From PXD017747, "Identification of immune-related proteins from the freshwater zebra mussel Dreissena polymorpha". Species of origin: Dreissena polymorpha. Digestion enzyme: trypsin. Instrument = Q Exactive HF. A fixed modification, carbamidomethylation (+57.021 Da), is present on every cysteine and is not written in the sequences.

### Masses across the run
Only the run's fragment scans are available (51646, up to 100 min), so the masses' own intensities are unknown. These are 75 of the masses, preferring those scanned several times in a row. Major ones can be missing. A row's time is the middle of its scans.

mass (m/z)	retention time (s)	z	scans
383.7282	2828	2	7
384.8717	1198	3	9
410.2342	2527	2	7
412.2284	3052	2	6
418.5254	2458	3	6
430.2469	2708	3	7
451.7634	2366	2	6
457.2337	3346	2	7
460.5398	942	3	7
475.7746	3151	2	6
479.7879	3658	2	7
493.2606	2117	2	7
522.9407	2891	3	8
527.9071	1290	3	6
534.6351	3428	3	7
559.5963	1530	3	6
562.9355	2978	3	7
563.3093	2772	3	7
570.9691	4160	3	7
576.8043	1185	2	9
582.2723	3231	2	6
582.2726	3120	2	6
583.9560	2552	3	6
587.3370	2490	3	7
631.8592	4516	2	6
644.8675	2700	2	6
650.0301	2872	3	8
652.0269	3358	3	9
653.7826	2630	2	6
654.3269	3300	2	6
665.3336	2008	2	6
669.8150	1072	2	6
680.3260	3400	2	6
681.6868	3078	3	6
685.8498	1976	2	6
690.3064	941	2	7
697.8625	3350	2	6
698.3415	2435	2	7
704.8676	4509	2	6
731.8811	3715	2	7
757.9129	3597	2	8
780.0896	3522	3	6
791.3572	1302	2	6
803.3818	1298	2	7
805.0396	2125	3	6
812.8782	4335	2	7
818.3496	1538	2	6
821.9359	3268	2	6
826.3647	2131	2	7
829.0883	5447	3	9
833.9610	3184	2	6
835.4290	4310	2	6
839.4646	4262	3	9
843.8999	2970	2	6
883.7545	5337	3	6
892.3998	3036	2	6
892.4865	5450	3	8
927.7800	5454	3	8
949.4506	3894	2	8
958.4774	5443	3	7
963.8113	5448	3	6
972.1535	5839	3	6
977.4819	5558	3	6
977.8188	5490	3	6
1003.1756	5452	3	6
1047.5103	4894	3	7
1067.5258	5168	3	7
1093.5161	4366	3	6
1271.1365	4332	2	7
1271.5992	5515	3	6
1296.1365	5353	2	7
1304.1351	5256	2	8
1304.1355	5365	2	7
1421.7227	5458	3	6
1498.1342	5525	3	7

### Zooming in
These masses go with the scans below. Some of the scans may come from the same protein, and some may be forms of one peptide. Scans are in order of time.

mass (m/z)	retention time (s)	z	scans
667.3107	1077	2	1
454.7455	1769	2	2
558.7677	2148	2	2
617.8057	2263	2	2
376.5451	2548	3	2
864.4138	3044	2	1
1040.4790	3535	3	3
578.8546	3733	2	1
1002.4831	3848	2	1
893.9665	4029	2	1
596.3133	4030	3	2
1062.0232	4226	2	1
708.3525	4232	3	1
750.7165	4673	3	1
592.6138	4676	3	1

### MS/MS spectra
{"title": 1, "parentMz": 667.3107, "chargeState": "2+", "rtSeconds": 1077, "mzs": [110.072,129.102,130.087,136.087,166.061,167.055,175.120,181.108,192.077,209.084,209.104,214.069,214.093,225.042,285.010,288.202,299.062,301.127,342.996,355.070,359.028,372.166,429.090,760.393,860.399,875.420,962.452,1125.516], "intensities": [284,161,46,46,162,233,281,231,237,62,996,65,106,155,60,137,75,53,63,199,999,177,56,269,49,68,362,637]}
Proposed sequence: AHYSDGTQGEIR
Estimated probability: 99%
Source protein: Opine dehydrogenase domain-containing protein (DPMN_082281, A0A9D4BGQ0)
Matched peaks:
175.120 → y1
288.202 → y2
760.393 → y7
875.420 → y8
962.452 → y9
1125.516 → y10
209.104 → b2
372.166 → b3
181.108 → a2
301.127 → internal HY
110.072 → immonium H

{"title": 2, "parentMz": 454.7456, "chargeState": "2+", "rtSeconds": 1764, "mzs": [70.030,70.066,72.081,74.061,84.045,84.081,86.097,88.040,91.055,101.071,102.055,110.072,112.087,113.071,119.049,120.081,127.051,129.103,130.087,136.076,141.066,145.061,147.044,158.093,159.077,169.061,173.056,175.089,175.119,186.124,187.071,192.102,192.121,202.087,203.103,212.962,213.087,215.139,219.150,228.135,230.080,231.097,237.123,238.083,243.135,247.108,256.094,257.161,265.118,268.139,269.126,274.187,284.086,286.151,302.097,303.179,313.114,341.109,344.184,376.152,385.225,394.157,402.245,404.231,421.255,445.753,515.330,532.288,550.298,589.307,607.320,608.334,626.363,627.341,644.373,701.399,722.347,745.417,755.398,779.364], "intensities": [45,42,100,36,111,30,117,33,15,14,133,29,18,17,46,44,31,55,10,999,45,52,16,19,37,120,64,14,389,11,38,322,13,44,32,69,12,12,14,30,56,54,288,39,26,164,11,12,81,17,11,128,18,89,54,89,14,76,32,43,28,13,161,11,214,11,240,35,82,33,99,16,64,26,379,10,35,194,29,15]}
Proposed sequence: YTELVQR
Estimated probability: 99%
Source protein: Uncharacterized protein (DPMN_109762, A0A9D4KAV0)
Matched peaks:
175.119 → y1
303.179 → y2
402.245 → y3
515.330 → y4
644.373 → y5
745.417 → y6
265.118 → b2
394.157 → b3
158.093 → y1-NH3
286.151 → y2-NH3
626.363 → y5-H2O
627.341 → y5-NH3
247.108 → b2-H2O
376.152 → b3-H2O
237.123 → a2
203.103 → internal TE-CO
213.087 → internal TE-H2O
215.139 → internal EL-CO
228.135 → internal VQ
231.097 → internal TE
243.135 → internal EL
344.184 → internal TEL
72.081 → immonium V
74.061 → immonium T
84.045 → immonium E-H2O
86.097 → immonium L/I
101.071 → immonium Q
102.055 → immonium E
112.087 → immonium R-NH3
136.076 → immonium Y
Probably mixed in: EGDGEFVR (2+), giving b2 187.071, y2 274.187, b3 302.097, y3 421.255, y4 550.298, y5 607.320, y6 722.347, y7 779.364

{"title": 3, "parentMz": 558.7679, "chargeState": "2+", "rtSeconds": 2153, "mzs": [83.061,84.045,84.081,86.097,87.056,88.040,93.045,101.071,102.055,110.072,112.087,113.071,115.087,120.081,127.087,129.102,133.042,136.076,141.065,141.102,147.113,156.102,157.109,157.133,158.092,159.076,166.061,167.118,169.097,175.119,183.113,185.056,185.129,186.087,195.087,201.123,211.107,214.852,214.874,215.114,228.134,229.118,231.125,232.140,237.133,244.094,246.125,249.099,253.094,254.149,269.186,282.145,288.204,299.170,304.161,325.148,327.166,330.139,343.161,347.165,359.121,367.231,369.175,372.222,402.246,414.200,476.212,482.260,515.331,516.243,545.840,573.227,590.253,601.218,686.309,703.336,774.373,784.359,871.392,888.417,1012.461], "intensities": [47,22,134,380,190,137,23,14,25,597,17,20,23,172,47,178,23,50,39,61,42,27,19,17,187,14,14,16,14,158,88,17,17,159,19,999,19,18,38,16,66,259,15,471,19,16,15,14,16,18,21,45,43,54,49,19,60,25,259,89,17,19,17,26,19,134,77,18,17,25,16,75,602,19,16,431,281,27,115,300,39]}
Proposed sequence: DLNAINEDGR
Estimated probability: 99%
Source protein: Uncharacterized protein (DPMN_109762, A0A9D4KAV0)
Matched peaks:
175.119 → y1
232.140 → y2
347.165 → y3
476.212 → y4
590.253 → y5
703.336 → y6
774.373 → y7
888.417 → y8
229.118 → b2
343.161 → b3
414.200 → b4
157.109 → y1-H2O
158.092 → y1-NH3
215.114 → y2-NH3
330.139 → y3-NH3
573.227 → y5-NH3
686.309 → y6-NH3
871.392 → y8-NH3
211.107 → b2-H2O
325.148 → b3-H2O
88.040 → a1
201.123 → a2
157.133 → internal AI-CO
185.129 → internal AI
186.087 → internal NA
228.134 → internal LN
244.094 → internal NE
299.170 → internal LNA
359.121 → internal NED
84.045 → immonium E-H2O
86.097 → immonium L/I
87.056 → immonium N
102.055 → immonium E
112.087 → immonium R-NH3

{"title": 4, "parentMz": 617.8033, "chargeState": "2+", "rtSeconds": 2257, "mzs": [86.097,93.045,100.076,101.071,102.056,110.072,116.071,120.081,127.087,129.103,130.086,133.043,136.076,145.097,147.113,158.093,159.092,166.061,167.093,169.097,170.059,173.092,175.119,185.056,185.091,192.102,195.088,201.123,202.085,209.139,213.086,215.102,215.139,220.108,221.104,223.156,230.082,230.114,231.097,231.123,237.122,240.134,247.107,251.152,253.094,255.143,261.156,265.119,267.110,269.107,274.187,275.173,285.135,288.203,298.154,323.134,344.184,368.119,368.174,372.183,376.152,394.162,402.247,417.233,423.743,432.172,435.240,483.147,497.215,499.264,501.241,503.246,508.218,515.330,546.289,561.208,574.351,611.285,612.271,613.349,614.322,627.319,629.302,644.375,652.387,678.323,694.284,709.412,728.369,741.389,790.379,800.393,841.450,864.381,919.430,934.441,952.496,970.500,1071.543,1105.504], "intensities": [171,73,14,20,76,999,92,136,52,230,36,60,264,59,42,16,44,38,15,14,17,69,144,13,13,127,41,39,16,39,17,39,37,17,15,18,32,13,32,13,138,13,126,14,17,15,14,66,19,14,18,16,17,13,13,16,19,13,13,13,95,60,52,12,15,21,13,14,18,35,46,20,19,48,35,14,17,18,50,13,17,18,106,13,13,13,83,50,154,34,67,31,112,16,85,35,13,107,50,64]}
Against scan 2, this peptide measures about 326.12 Da heavier. Recurring here: scan 2's b2 and b3. Moved by the same mass: scan 2's y1 to 501.241 (y5 here), y2 to 629.302 (y6 here), y3 to 728.369 (y7 here), y4 to 841.450 (y8 here), y5 to 970.500 (y9 here).
Proposed sequence: YTELVQRN[+0.9840]GGP
Estimated probability: 90%
Source protein: Uncharacterized protein (DPMN_109762, A0A9D4KAV0)
Matched peaks:
116.071 → y1
173.092 → y2
230.114 → y3
501.241 → y5
629.302 → y6
728.369 → y7
841.450 → y8
970.500 → y9
1071.543 → y10
265.119 → b2
394.162 → b3
612.271 → y6-NH3
247.107 → b2-H2O
376.152 → b3-H2O
237.122 → a2
344.184 → internal TEL
499.264 → internal VQRN[+0.9840]
86.097 → immonium L/I
101.071 → immonium Q
102.056 → immonium E
136.076 → immonium Y

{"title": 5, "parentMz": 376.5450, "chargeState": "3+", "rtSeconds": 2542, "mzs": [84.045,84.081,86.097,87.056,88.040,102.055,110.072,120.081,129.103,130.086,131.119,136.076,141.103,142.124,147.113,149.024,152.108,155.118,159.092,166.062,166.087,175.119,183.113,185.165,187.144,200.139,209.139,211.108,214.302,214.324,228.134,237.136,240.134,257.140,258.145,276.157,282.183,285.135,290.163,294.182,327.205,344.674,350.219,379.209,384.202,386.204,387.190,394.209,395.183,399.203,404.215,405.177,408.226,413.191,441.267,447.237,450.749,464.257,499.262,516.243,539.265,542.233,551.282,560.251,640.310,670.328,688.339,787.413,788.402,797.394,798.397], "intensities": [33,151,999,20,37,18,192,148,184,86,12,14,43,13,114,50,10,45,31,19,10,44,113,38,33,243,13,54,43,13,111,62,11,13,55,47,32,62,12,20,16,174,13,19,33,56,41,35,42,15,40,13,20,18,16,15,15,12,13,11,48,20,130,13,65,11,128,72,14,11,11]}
Proposed sequence: LNLVHFQEK
Estimated probability: 99%
Source protein: Uncharacterized protein (DPMN_109762, A0A9D4KAV0)
Matched peaks:
147.113 → y1
276.157 → y2
404.215 → y3
551.282 → y4
688.339 → y5
344.674 → y5^2+
787.413 → y6
394.209 → y6^2+
450.749 → y7^2+
228.134 → b2
129.103 → y1-H2O
130.086 → y1-NH3
258.145 → y2-H2O
386.204 → y3-H2O
387.190 → y3-NH3
670.328 → y5-H2O
499.262 → y8-NH3^2+
211.108 → b2-NH3
200.139 → a2
209.139 → internal VH-CO
237.136 → internal VH
257.140 → internal HF-CO
285.135 → internal HF
327.205 → internal NLV
350.219 → internal LVH
384.202 → internal VHF
405.177 → internal FQE
413.191 → internal HFQ
542.233 → internal HFQE
84.045 → immonium E-H2O
84.081 → immonium K-NH3
86.097 → immonium L/I
87.056 → immonium N
102.055 → immonium E
110.072 → immonium H
120.081 → immonium F

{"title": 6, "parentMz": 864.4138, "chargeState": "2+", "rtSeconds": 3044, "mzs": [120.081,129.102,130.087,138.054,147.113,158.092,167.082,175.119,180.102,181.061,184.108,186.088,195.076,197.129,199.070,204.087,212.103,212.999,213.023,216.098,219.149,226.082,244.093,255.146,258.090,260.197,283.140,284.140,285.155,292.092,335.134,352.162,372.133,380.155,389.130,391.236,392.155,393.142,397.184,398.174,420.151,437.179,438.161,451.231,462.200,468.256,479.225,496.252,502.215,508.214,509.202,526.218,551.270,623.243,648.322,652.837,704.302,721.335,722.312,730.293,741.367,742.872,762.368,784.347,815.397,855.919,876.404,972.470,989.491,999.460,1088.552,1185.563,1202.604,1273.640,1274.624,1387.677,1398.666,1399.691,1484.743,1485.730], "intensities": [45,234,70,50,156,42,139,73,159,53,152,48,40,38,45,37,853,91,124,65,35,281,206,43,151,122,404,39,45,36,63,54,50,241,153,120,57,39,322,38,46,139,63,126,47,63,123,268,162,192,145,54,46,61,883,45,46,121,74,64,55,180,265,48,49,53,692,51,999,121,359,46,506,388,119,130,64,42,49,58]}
Proposed sequence: ENPNANVINNPCMLK
Estimated probability: 99%
Source protein: Uncharacterized protein (DPMN_109762, A0A9D4KAV0)
Matched peaks:
147.113 → y1
260.197 → y2
391.236 → y3
551.270 → y4
648.322 → y5
762.368 → y6
876.404 → y7
989.491 → y8
1088.552 → y9
1202.604 → y10
1273.640 → y11
1387.677 → y12
1484.743 → y13
742.872 → y13^2+
244.093 → b2
129.102 → y1-H2O
130.087 → y1-NH3
972.470 → y8-NH3
1185.563 → y10-NH3
226.082 → b2-H2O
437.179 → b4-H2O
438.161 → b4-NH3
508.214 → b5-H2O
509.202 → b5-NH3
623.243 → b6-NH3
721.335 → b7-H2O
722.312 → b7-NH3
216.098 → a2
158.092 → internal NA-CO
184.108 → internal NP-CO
186.088 → internal NA
212.103 → internal NP
258.090 → internal PC
283.140 → internal PNA
285.155 → internal ANV
372.133 → internal NPC
389.130 → internal PCM
397.184 → internal NPNA
496.252 → internal PNANV
502.215 → internal PCML

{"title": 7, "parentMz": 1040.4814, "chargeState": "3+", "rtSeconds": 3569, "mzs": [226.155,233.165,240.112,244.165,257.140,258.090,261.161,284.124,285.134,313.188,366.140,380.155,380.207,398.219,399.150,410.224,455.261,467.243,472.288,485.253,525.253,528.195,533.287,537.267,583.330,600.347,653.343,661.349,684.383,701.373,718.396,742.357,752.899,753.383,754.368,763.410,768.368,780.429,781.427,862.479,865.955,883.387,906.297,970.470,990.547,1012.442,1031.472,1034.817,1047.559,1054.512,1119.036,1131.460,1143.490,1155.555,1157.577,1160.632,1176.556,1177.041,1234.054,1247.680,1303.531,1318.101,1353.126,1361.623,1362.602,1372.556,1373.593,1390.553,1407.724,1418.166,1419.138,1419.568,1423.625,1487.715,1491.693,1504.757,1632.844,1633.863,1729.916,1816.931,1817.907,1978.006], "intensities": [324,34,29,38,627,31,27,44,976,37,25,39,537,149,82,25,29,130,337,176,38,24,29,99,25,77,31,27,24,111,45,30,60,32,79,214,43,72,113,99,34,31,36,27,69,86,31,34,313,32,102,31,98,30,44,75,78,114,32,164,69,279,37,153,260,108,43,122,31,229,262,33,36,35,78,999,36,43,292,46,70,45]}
Proposed sequence: HFLSPADDEMCSPKPCSIGQVYQPSIR
Estimated probability: 99%
Source protein: Uncharacterized protein (DPMN_109762, A0A9D4KAV0)
Matched peaks:
472.288 → y4
600.347 → y5
763.410 → y6
862.479 → y7
990.547 → y8
1047.559 → y9
1160.632 → y10
1247.680 → y11
1407.724 → y12
1504.757 → y13
1632.844 → y14
1729.916 → y15
1816.931 → y16
1054.512 → y18^2+
1119.036 → y19^2+
1176.556 → y20^2+
1234.054 → y21^2+
1318.101 → y23^2+
1361.623 → y24^2+
1418.166 → y25^2+
1491.693 → y26^2+
285.134 → b2
398.219 → b3
485.253 → b4
653.343 → b6
768.368 → b7
883.387 → b8
1012.442 → b9
1143.490 → b10
1303.531 → b11
1390.553 → b12
455.261 → y4-NH3
583.330 → y5-NH3
1487.715 → y13-NH3
1353.126 → y24-NH3^2+
380.207 → b3-H2O
467.243 → b4-H2O
1372.556 → b12-H2O
257.140 → a2
1034.817 → precursor-NH3^3+
226.155 → internal PK
233.165 → internal FL-CO
258.090 → internal PC
261.161 → internal FL
284.124 → internal PAD
313.188 → internal SPK
399.150 → internal PADD
528.195 → internal PADDE

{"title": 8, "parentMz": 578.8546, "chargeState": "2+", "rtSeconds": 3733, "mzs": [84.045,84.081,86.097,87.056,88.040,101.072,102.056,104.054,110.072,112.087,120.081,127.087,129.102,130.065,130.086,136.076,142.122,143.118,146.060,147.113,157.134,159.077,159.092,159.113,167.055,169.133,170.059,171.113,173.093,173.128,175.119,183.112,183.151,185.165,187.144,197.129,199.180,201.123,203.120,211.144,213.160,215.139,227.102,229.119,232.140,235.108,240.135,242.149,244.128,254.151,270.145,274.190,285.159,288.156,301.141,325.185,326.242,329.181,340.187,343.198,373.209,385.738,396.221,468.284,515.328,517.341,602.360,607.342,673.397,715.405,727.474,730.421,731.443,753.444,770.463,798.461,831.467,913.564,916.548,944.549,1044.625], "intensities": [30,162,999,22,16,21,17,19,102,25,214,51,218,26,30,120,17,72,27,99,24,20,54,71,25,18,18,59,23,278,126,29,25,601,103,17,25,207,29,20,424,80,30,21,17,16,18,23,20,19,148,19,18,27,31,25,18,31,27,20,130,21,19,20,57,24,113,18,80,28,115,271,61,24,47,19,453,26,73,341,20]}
Proposed sequence: VIITGASGLLGR
Estimated probability: 99%
Source protein: Methionine adenosyltransferase 2 subunit beta (DPMN_103302, A0A9D4H7T0)
Matched peaks:
175.119 → y1
232.140 → y2
515.328 → y5
602.360 → y6
673.397 → y7
730.421 → y8
831.467 → y9
944.549 → y10
213.160 → b2
326.242 → b3
185.165 → a2
143.118 → internal GL-CO
159.077 → internal TG
171.113 → internal GL
187.144 → internal IT-CO
197.129 → internal IT-H2O
215.139 → internal IT
329.181 → internal ASGL
343.198 → internal ITGA
86.097 → immonium L/I
112.087 → immonium R-NH3

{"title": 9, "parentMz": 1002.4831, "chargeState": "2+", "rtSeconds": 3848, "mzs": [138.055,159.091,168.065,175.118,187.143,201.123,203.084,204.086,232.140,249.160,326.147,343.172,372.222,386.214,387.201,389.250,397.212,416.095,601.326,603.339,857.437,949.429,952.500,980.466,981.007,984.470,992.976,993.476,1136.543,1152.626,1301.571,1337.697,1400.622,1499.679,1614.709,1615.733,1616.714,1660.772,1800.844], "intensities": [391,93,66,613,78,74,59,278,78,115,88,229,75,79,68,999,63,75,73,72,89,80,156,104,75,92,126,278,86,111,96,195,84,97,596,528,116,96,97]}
Proposed sequence: ARDYCGQSLSYVVDTLR with an M+1 precursor
Estimated probability: 99%
Source protein: Uncharacterized protein (DPMN_109762, A0A9D4KAV0)
Matched peaks:
175.118 → y1
389.250 → y3
603.339 → y5
952.500 → y8
1152.626 → y10
1337.697 → y12
1660.772 → y14
343.172 → b3
1301.571 → b11
1400.622 → b12
1499.679 → b13
1614.709 → b14
372.222 → y3-NH3
326.147 → b3-NH3
992.976 → precursor-H2O^2+
993.476 → precursor-NH3^2+
201.123 → internal SL

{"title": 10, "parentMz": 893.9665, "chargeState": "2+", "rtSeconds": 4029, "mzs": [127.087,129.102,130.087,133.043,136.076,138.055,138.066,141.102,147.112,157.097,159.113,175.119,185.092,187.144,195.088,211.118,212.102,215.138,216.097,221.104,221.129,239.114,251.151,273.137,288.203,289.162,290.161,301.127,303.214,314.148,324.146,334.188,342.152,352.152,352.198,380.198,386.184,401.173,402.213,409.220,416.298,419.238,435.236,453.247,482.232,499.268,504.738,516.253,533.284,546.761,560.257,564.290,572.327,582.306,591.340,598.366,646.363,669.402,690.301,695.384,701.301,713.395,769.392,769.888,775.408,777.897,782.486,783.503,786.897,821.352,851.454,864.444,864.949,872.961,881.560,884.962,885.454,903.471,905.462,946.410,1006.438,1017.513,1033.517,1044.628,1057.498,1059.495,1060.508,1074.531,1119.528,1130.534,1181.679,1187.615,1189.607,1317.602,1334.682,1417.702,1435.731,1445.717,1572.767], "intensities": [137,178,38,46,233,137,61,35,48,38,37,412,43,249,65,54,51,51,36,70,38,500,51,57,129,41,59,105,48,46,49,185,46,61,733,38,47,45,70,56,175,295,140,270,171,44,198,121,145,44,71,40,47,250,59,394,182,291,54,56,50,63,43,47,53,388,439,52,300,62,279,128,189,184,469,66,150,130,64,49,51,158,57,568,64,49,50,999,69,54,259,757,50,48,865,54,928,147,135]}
Proposed sequence: TIHTFLGNQELNPFR
Estimated probability: 99%
Source protein: Uncharacterized protein (DPMN_109762, A0A9D4KAV0)
Matched peaks:
175.119 → y1
419.238 → y3
533.284 → y4
646.363 → y5
775.408 → y6
903.471 → y7
1017.513 → y8
1074.531 → y9
1187.615 → y10
1334.682 → y11
1435.731 → y12
1572.767 → y13
786.897 → y13^2+
215.138 → b2
352.198 → b3
453.247 → b4
713.395 → b6
402.213 → y3-NH3
516.253 → y4-NH3
1057.498 → y9-NH3
1417.702 → y12-H2O
777.897 → y13-H2O^2+
334.188 → b3-H2O
435.236 → b4-H2O
582.306 → b5-H2O
695.384 → b6-H2O
187.144 → a2
884.962 → precursor-H2O^2+
885.454 → precursor-NH3^2+
211.118 → internal HT-CO
212.102 → internal NP
221.104 → internal HT-H2O
239.114 → internal HT
251.151 → internal IH
386.184 → internal HTF
499.268 → internal IHTF

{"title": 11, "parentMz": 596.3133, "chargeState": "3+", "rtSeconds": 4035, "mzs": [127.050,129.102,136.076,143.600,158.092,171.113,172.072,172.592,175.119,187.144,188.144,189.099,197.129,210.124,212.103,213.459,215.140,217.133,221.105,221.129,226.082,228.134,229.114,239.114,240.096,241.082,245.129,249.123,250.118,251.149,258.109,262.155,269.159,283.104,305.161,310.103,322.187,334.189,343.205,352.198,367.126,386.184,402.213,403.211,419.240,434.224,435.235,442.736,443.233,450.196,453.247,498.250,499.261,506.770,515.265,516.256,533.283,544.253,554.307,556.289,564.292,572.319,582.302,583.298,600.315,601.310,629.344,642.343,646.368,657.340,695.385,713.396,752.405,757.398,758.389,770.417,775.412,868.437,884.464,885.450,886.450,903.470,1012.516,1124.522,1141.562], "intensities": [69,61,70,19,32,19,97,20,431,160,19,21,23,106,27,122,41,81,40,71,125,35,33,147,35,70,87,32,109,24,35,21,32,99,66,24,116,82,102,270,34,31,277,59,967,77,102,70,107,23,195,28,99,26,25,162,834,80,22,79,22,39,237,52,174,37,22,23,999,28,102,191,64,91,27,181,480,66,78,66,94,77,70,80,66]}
The same neutral mass as scan 10, at another charge and at about the same time. Shared peaks include scan 10's b4, b6, y1, y3, y4, y5, y6 and y7.
Proposed sequence: TIHTFLGNQELNPFR
Estimated probability: 99%
Source protein: Uncharacterized protein (DPMN_109762, A0A9D4KAV0)
Matched peaks:
175.119 → y1
322.187 → y2
419.240 → y3
210.124 → y3^2+
533.283 → y4
646.368 → y5
775.412 → y6
903.470 → y7
215.140 → b2
352.198 → b3
453.247 → b4
600.315 → b5
713.396 → b6
770.417 → b7
884.464 → b8
442.736 → b8^2+
1012.516 → b9
506.770 → b9^2+
1141.562 → b10
158.092 → y1-NH3
305.161 → y2-NH3
402.213 → y3-NH3
516.256 → y4-NH3
629.344 → y5-NH3
757.398 → y6-H2O
758.389 → y6-NH3
885.450 → y7-H2O
886.450 → y7-NH3
443.233 → y7-H2O^2+
197.129 → b2-H2O
334.189 → b3-H2O
435.235 → b4-H2O
582.302 → b5-H2O
695.385 → b6-H2O
752.405 → b7-H2O
434.224 → b8-NH3^2+
498.250 → b9-NH3^2+
187.144 → a2
572.319 → a5
171.113 → internal LG
172.072 → internal GN
212.103 → internal NP
217.133 → internal PF-CO
221.105 → internal HT-H2O
221.129 → internal TF-CO
228.134 → internal LN
239.114 → internal HT
240.096 → internal QE-H2O
245.129 → internal PF
249.123 → internal TF
251.149 → internal IH
258.109 → internal QE
386.184 → internal HTF

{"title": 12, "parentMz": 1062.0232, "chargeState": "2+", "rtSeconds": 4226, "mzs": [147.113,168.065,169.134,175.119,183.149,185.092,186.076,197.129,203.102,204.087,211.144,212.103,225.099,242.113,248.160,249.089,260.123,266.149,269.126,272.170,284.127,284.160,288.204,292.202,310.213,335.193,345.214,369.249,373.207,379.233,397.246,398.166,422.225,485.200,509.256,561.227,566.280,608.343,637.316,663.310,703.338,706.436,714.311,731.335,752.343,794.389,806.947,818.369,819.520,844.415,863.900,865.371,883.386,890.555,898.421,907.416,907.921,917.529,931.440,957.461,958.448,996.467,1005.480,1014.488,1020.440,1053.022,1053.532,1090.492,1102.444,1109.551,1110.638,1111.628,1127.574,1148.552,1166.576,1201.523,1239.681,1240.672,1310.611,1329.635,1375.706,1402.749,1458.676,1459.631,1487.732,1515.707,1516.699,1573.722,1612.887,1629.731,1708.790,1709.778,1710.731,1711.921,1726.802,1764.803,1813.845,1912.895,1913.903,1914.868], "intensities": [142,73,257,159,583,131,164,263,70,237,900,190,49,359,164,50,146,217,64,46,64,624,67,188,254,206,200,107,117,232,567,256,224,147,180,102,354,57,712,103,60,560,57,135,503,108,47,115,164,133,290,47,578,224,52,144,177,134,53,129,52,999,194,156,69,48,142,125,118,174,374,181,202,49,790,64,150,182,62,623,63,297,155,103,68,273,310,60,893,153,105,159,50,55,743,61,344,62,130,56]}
Proposed sequence: LPVSPNGEYGILMDAGSSSTK
Estimated probability: 99%
Source protein: Uncharacterized protein (DPMN_109762, A0A9D4KAV0)
Matched peaks:
147.113 → y1
248.160 → y2
335.193 → y3
422.225 → y4
509.256 → y5
566.280 → y6
637.316 → y7
752.343 → y8
883.386 → y9
996.467 → y10
1109.551 → y11
1166.576 → y12
1329.635 → y13
1458.676 → y14
1515.707 → y15
1629.731 → y16
1726.802 → y17
863.900 → y17^2+
1813.845 → y18
907.416 → y18^2+
1912.895 → y19
1005.480 → y20^2+
211.144 → b2
310.213 → b3
397.246 → b4
608.343 → b6
957.461 → b9
1014.488 → b10
1127.574 → b11
1240.672 → b12
865.371 → y9-H2O
1148.552 → y12-H2O
1708.790 → y17-H2O
1709.778 → y17-NH3
898.421 → y18-H2O^2+
292.202 → b3-H2O
379.233 → b4-H2O
183.149 → a2
369.249 → a4
1053.022 → precursor-H2O^2+
169.134 → internal PV-CO
185.092 → internal SP
197.129 → internal PV
212.103 → internal PN
266.149 → internal PVS-H2O
269.126 → internal PNG
284.160 → internal PVS
398.166 → internal PNGE
561.227 → internal PNGEY
907.921 → y18^2+ isotope
1516.699 → y15 isotope
1913.903 → y19 isotope

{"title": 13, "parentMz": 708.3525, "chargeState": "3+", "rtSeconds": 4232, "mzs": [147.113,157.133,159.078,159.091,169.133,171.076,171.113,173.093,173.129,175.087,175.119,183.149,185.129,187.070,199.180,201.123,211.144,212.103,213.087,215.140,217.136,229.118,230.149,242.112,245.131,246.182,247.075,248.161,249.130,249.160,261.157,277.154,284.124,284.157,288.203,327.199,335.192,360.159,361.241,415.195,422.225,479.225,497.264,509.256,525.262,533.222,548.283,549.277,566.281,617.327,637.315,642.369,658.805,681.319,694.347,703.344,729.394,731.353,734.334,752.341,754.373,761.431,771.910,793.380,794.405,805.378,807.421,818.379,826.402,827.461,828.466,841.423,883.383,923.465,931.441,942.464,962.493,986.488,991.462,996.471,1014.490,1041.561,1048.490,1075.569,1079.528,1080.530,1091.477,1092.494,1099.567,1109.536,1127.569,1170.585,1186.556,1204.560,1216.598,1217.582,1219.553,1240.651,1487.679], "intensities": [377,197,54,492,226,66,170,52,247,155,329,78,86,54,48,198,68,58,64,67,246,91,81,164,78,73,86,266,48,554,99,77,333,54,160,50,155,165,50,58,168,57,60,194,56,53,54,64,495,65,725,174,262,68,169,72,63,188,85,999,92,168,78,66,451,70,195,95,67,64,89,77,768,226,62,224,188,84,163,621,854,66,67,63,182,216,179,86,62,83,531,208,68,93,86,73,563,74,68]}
Same neutral mass as scan 12, in a different charge state and at about the same time. Recurring here: that scan's y3, y4, y5, y6, y7, y8, y9 and y10.
Proposed sequence: LPVSPNGEYGILMDAGSSSTK
Estimated probability: 99%
Source protein: Uncharacterized protein (DPMN_109762, A0A9D4KAV0)
Matched peaks:
147.113 → y1
248.161 → y2
335.192 → y3
422.225 → y4
509.256 → y5
566.281 → y6
637.315 → y7
752.341 → y8
883.383 → y9
996.471 → y10
211.144 → b2
794.405 → b8
1014.490 → b10
1127.569 → b11
1240.651 → b12
230.149 → y2-H2O
734.334 → y8-H2O
183.149 → a2
986.488 → a10
159.078 → internal GE-CO
171.113 → internal GI
187.070 → internal GE
212.103 → internal PN
217.136 → internal LM-CO
245.131 → internal LM
247.075 → internal MD
360.159 → internal LMD

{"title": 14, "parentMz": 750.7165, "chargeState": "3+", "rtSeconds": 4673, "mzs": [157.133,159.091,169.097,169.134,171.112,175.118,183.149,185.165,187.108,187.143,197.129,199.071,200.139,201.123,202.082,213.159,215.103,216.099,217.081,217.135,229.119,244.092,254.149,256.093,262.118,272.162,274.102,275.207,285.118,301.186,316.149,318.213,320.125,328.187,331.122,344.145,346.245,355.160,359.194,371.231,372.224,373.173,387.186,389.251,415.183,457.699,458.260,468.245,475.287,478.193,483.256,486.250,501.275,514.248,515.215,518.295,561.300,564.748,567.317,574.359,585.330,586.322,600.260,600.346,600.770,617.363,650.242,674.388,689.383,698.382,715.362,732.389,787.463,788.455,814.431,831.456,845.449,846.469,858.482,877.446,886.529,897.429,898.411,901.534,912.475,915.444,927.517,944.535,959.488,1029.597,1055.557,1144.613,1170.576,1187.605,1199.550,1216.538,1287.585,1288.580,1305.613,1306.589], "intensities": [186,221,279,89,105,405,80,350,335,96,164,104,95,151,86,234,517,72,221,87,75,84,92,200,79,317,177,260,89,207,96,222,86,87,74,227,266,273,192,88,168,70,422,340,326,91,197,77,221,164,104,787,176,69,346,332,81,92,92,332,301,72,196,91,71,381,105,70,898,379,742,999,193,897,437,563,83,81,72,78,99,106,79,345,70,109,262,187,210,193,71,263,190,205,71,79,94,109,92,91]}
Proposed sequence: RFPTHCDDVAYVLLSLADR with an M+2 precursor
Estimated probability: 75%
Other possibilities: none of these (25%)
Source protein: Methionine adenosyltransferase 2 subunit beta (DPMN_103302, A0A9D4H7T0), if the peptide is right
Matched peaks:
175.118 → y1
561.300 → y5
674.388 → y6
787.463 → y7
886.529 → y8
457.699 → b7^2+
515.215 → b8^2+
564.748 → b9^2+
1199.550 → b10
600.260 → b10^2+
229.119 → y4-NH3^2+
915.444 → y16-H2O^2+

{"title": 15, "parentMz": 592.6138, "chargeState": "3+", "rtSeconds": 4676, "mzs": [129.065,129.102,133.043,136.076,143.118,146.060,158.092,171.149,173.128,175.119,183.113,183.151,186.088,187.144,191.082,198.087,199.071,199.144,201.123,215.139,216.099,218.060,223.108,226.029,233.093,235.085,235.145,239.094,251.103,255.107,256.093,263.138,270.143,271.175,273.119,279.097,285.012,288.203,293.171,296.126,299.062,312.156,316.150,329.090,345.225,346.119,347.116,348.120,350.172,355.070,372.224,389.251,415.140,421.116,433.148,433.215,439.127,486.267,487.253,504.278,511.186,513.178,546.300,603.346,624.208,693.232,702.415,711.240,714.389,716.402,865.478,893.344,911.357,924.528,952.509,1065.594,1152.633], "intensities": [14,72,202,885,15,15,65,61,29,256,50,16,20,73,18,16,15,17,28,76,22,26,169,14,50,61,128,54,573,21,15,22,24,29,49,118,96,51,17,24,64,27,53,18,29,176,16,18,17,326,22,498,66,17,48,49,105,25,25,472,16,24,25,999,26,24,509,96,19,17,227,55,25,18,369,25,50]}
Proposed sequence: DYCGQSLSYVVDTLR
Estimated probability: 99%
Source protein: Uncharacterized protein (DPMN_109762, A0A9D4KAV0)
Matched peaks:
175.119 → y1
288.203 → y2
389.251 → y3
504.278 → y4
603.346 → y5
702.415 → y6
865.478 → y7
952.509 → y8
1065.594 → y9
1152.633 → y10
279.097 → b2
439.127 → b3
624.208 → b5
711.240 → b6
911.357 → b8
158.092 → y1-NH3
271.175 → y2-NH3
372.224 → y3-NH3
486.267 → y4-H2O
487.253 → y4-NH3
293.171 → y5-H2O^2+
421.116 → b3-H2O
693.232 → b6-H2O
893.344 → b8-H2O
251.103 → a2
171.149 → internal VV-CO
173.128 → internal SL-CO
183.113 → internal SL-H2O
186.088 → internal GQ
187.144 → internal TL-CO
198.087 → internal QS-H2O
199.144 → internal VV
201.123 → internal SL
215.139 → internal TL
216.099 → internal QS
218.060 → internal CG
235.145 → internal YV-CO
255.107 → internal GQS-H2O
263.138 → internal YV
273.119 → internal GQS
316.150 → internal VDT
346.119 → internal CGQ
350.172 → internal SYV
433.148 → internal CGQS
133.043 → immonium C(cam)
136.076 → immonium Y

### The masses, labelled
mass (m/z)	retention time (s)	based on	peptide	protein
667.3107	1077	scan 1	AHYSDGTQGEIR	Opine dehydrogenase domain-containing protein (A0A9D4BGQ0)
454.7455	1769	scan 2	YTELVQR	Uncharacterized protein (A0A9D4KAV0)
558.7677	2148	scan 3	DLNAINEDGR	Uncharacterized protein (A0A9D4KAV0)
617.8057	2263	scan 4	YTELVQRN[+0.9840]GGP	Uncharacterized protein (A0A9D4KAV0)
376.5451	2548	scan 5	LNLVHFQEK	Uncharacterized protein (A0A9D4KAV0)
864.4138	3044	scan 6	ENPNANVINNPCMLK	Uncharacterized protein (A0A9D4KAV0)
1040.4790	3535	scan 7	HFLSPADDEMCSPKPCSIGQVYQPSIR	Uncharacterized protein (A0A9D4KAV0)
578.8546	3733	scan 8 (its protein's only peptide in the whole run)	VIITGASGLLGR	Methionine adenosyltransferase 2 subunit beta (A0A9D4H7T0) (rests on one peptide)
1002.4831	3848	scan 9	ARDYCGQSLSYVVDTLR with an M+1 precursor	Uncharacterized protein (A0A9D4KAV0)
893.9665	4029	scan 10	TIHTFLGNQELNPFR	Uncharacterized protein (A0A9D4KAV0)
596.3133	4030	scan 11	TIHTFLGNQELNPFR	Uncharacterized protein (A0A9D4KAV0)
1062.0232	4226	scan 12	LPVSPNGEYGILMDAGSSSTK	Uncharacterized protein (A0A9D4KAV0)
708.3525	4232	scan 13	LPVSPNGEYGILMDAGSSSTK	Uncharacterized protein (A0A9D4KAV0)
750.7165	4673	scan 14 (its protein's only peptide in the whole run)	RFPTHCDDVAYVLLSLADR with an M+2 precursor (uncertain)	Methionine adenosyltransferase 2 subunit beta (A0A9D4H7T0), if the peptide is right (rests on one peptide)
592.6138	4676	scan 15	DYCGQSLSYVVDTLR	Uncharacterized protein (A0A9D4KAV0)

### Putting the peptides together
- Scans 2, 3, 4, 5, 6, 7, 9, 10, 11, 12, 13 and 15: 10 peptides of Uncharacterized protein (DPMN_109762, A0A9D4KAV0). These scans cover residues 18-38, 123-137, 237-251, 281-307, 323-358 and 417-427 of its 427 residues.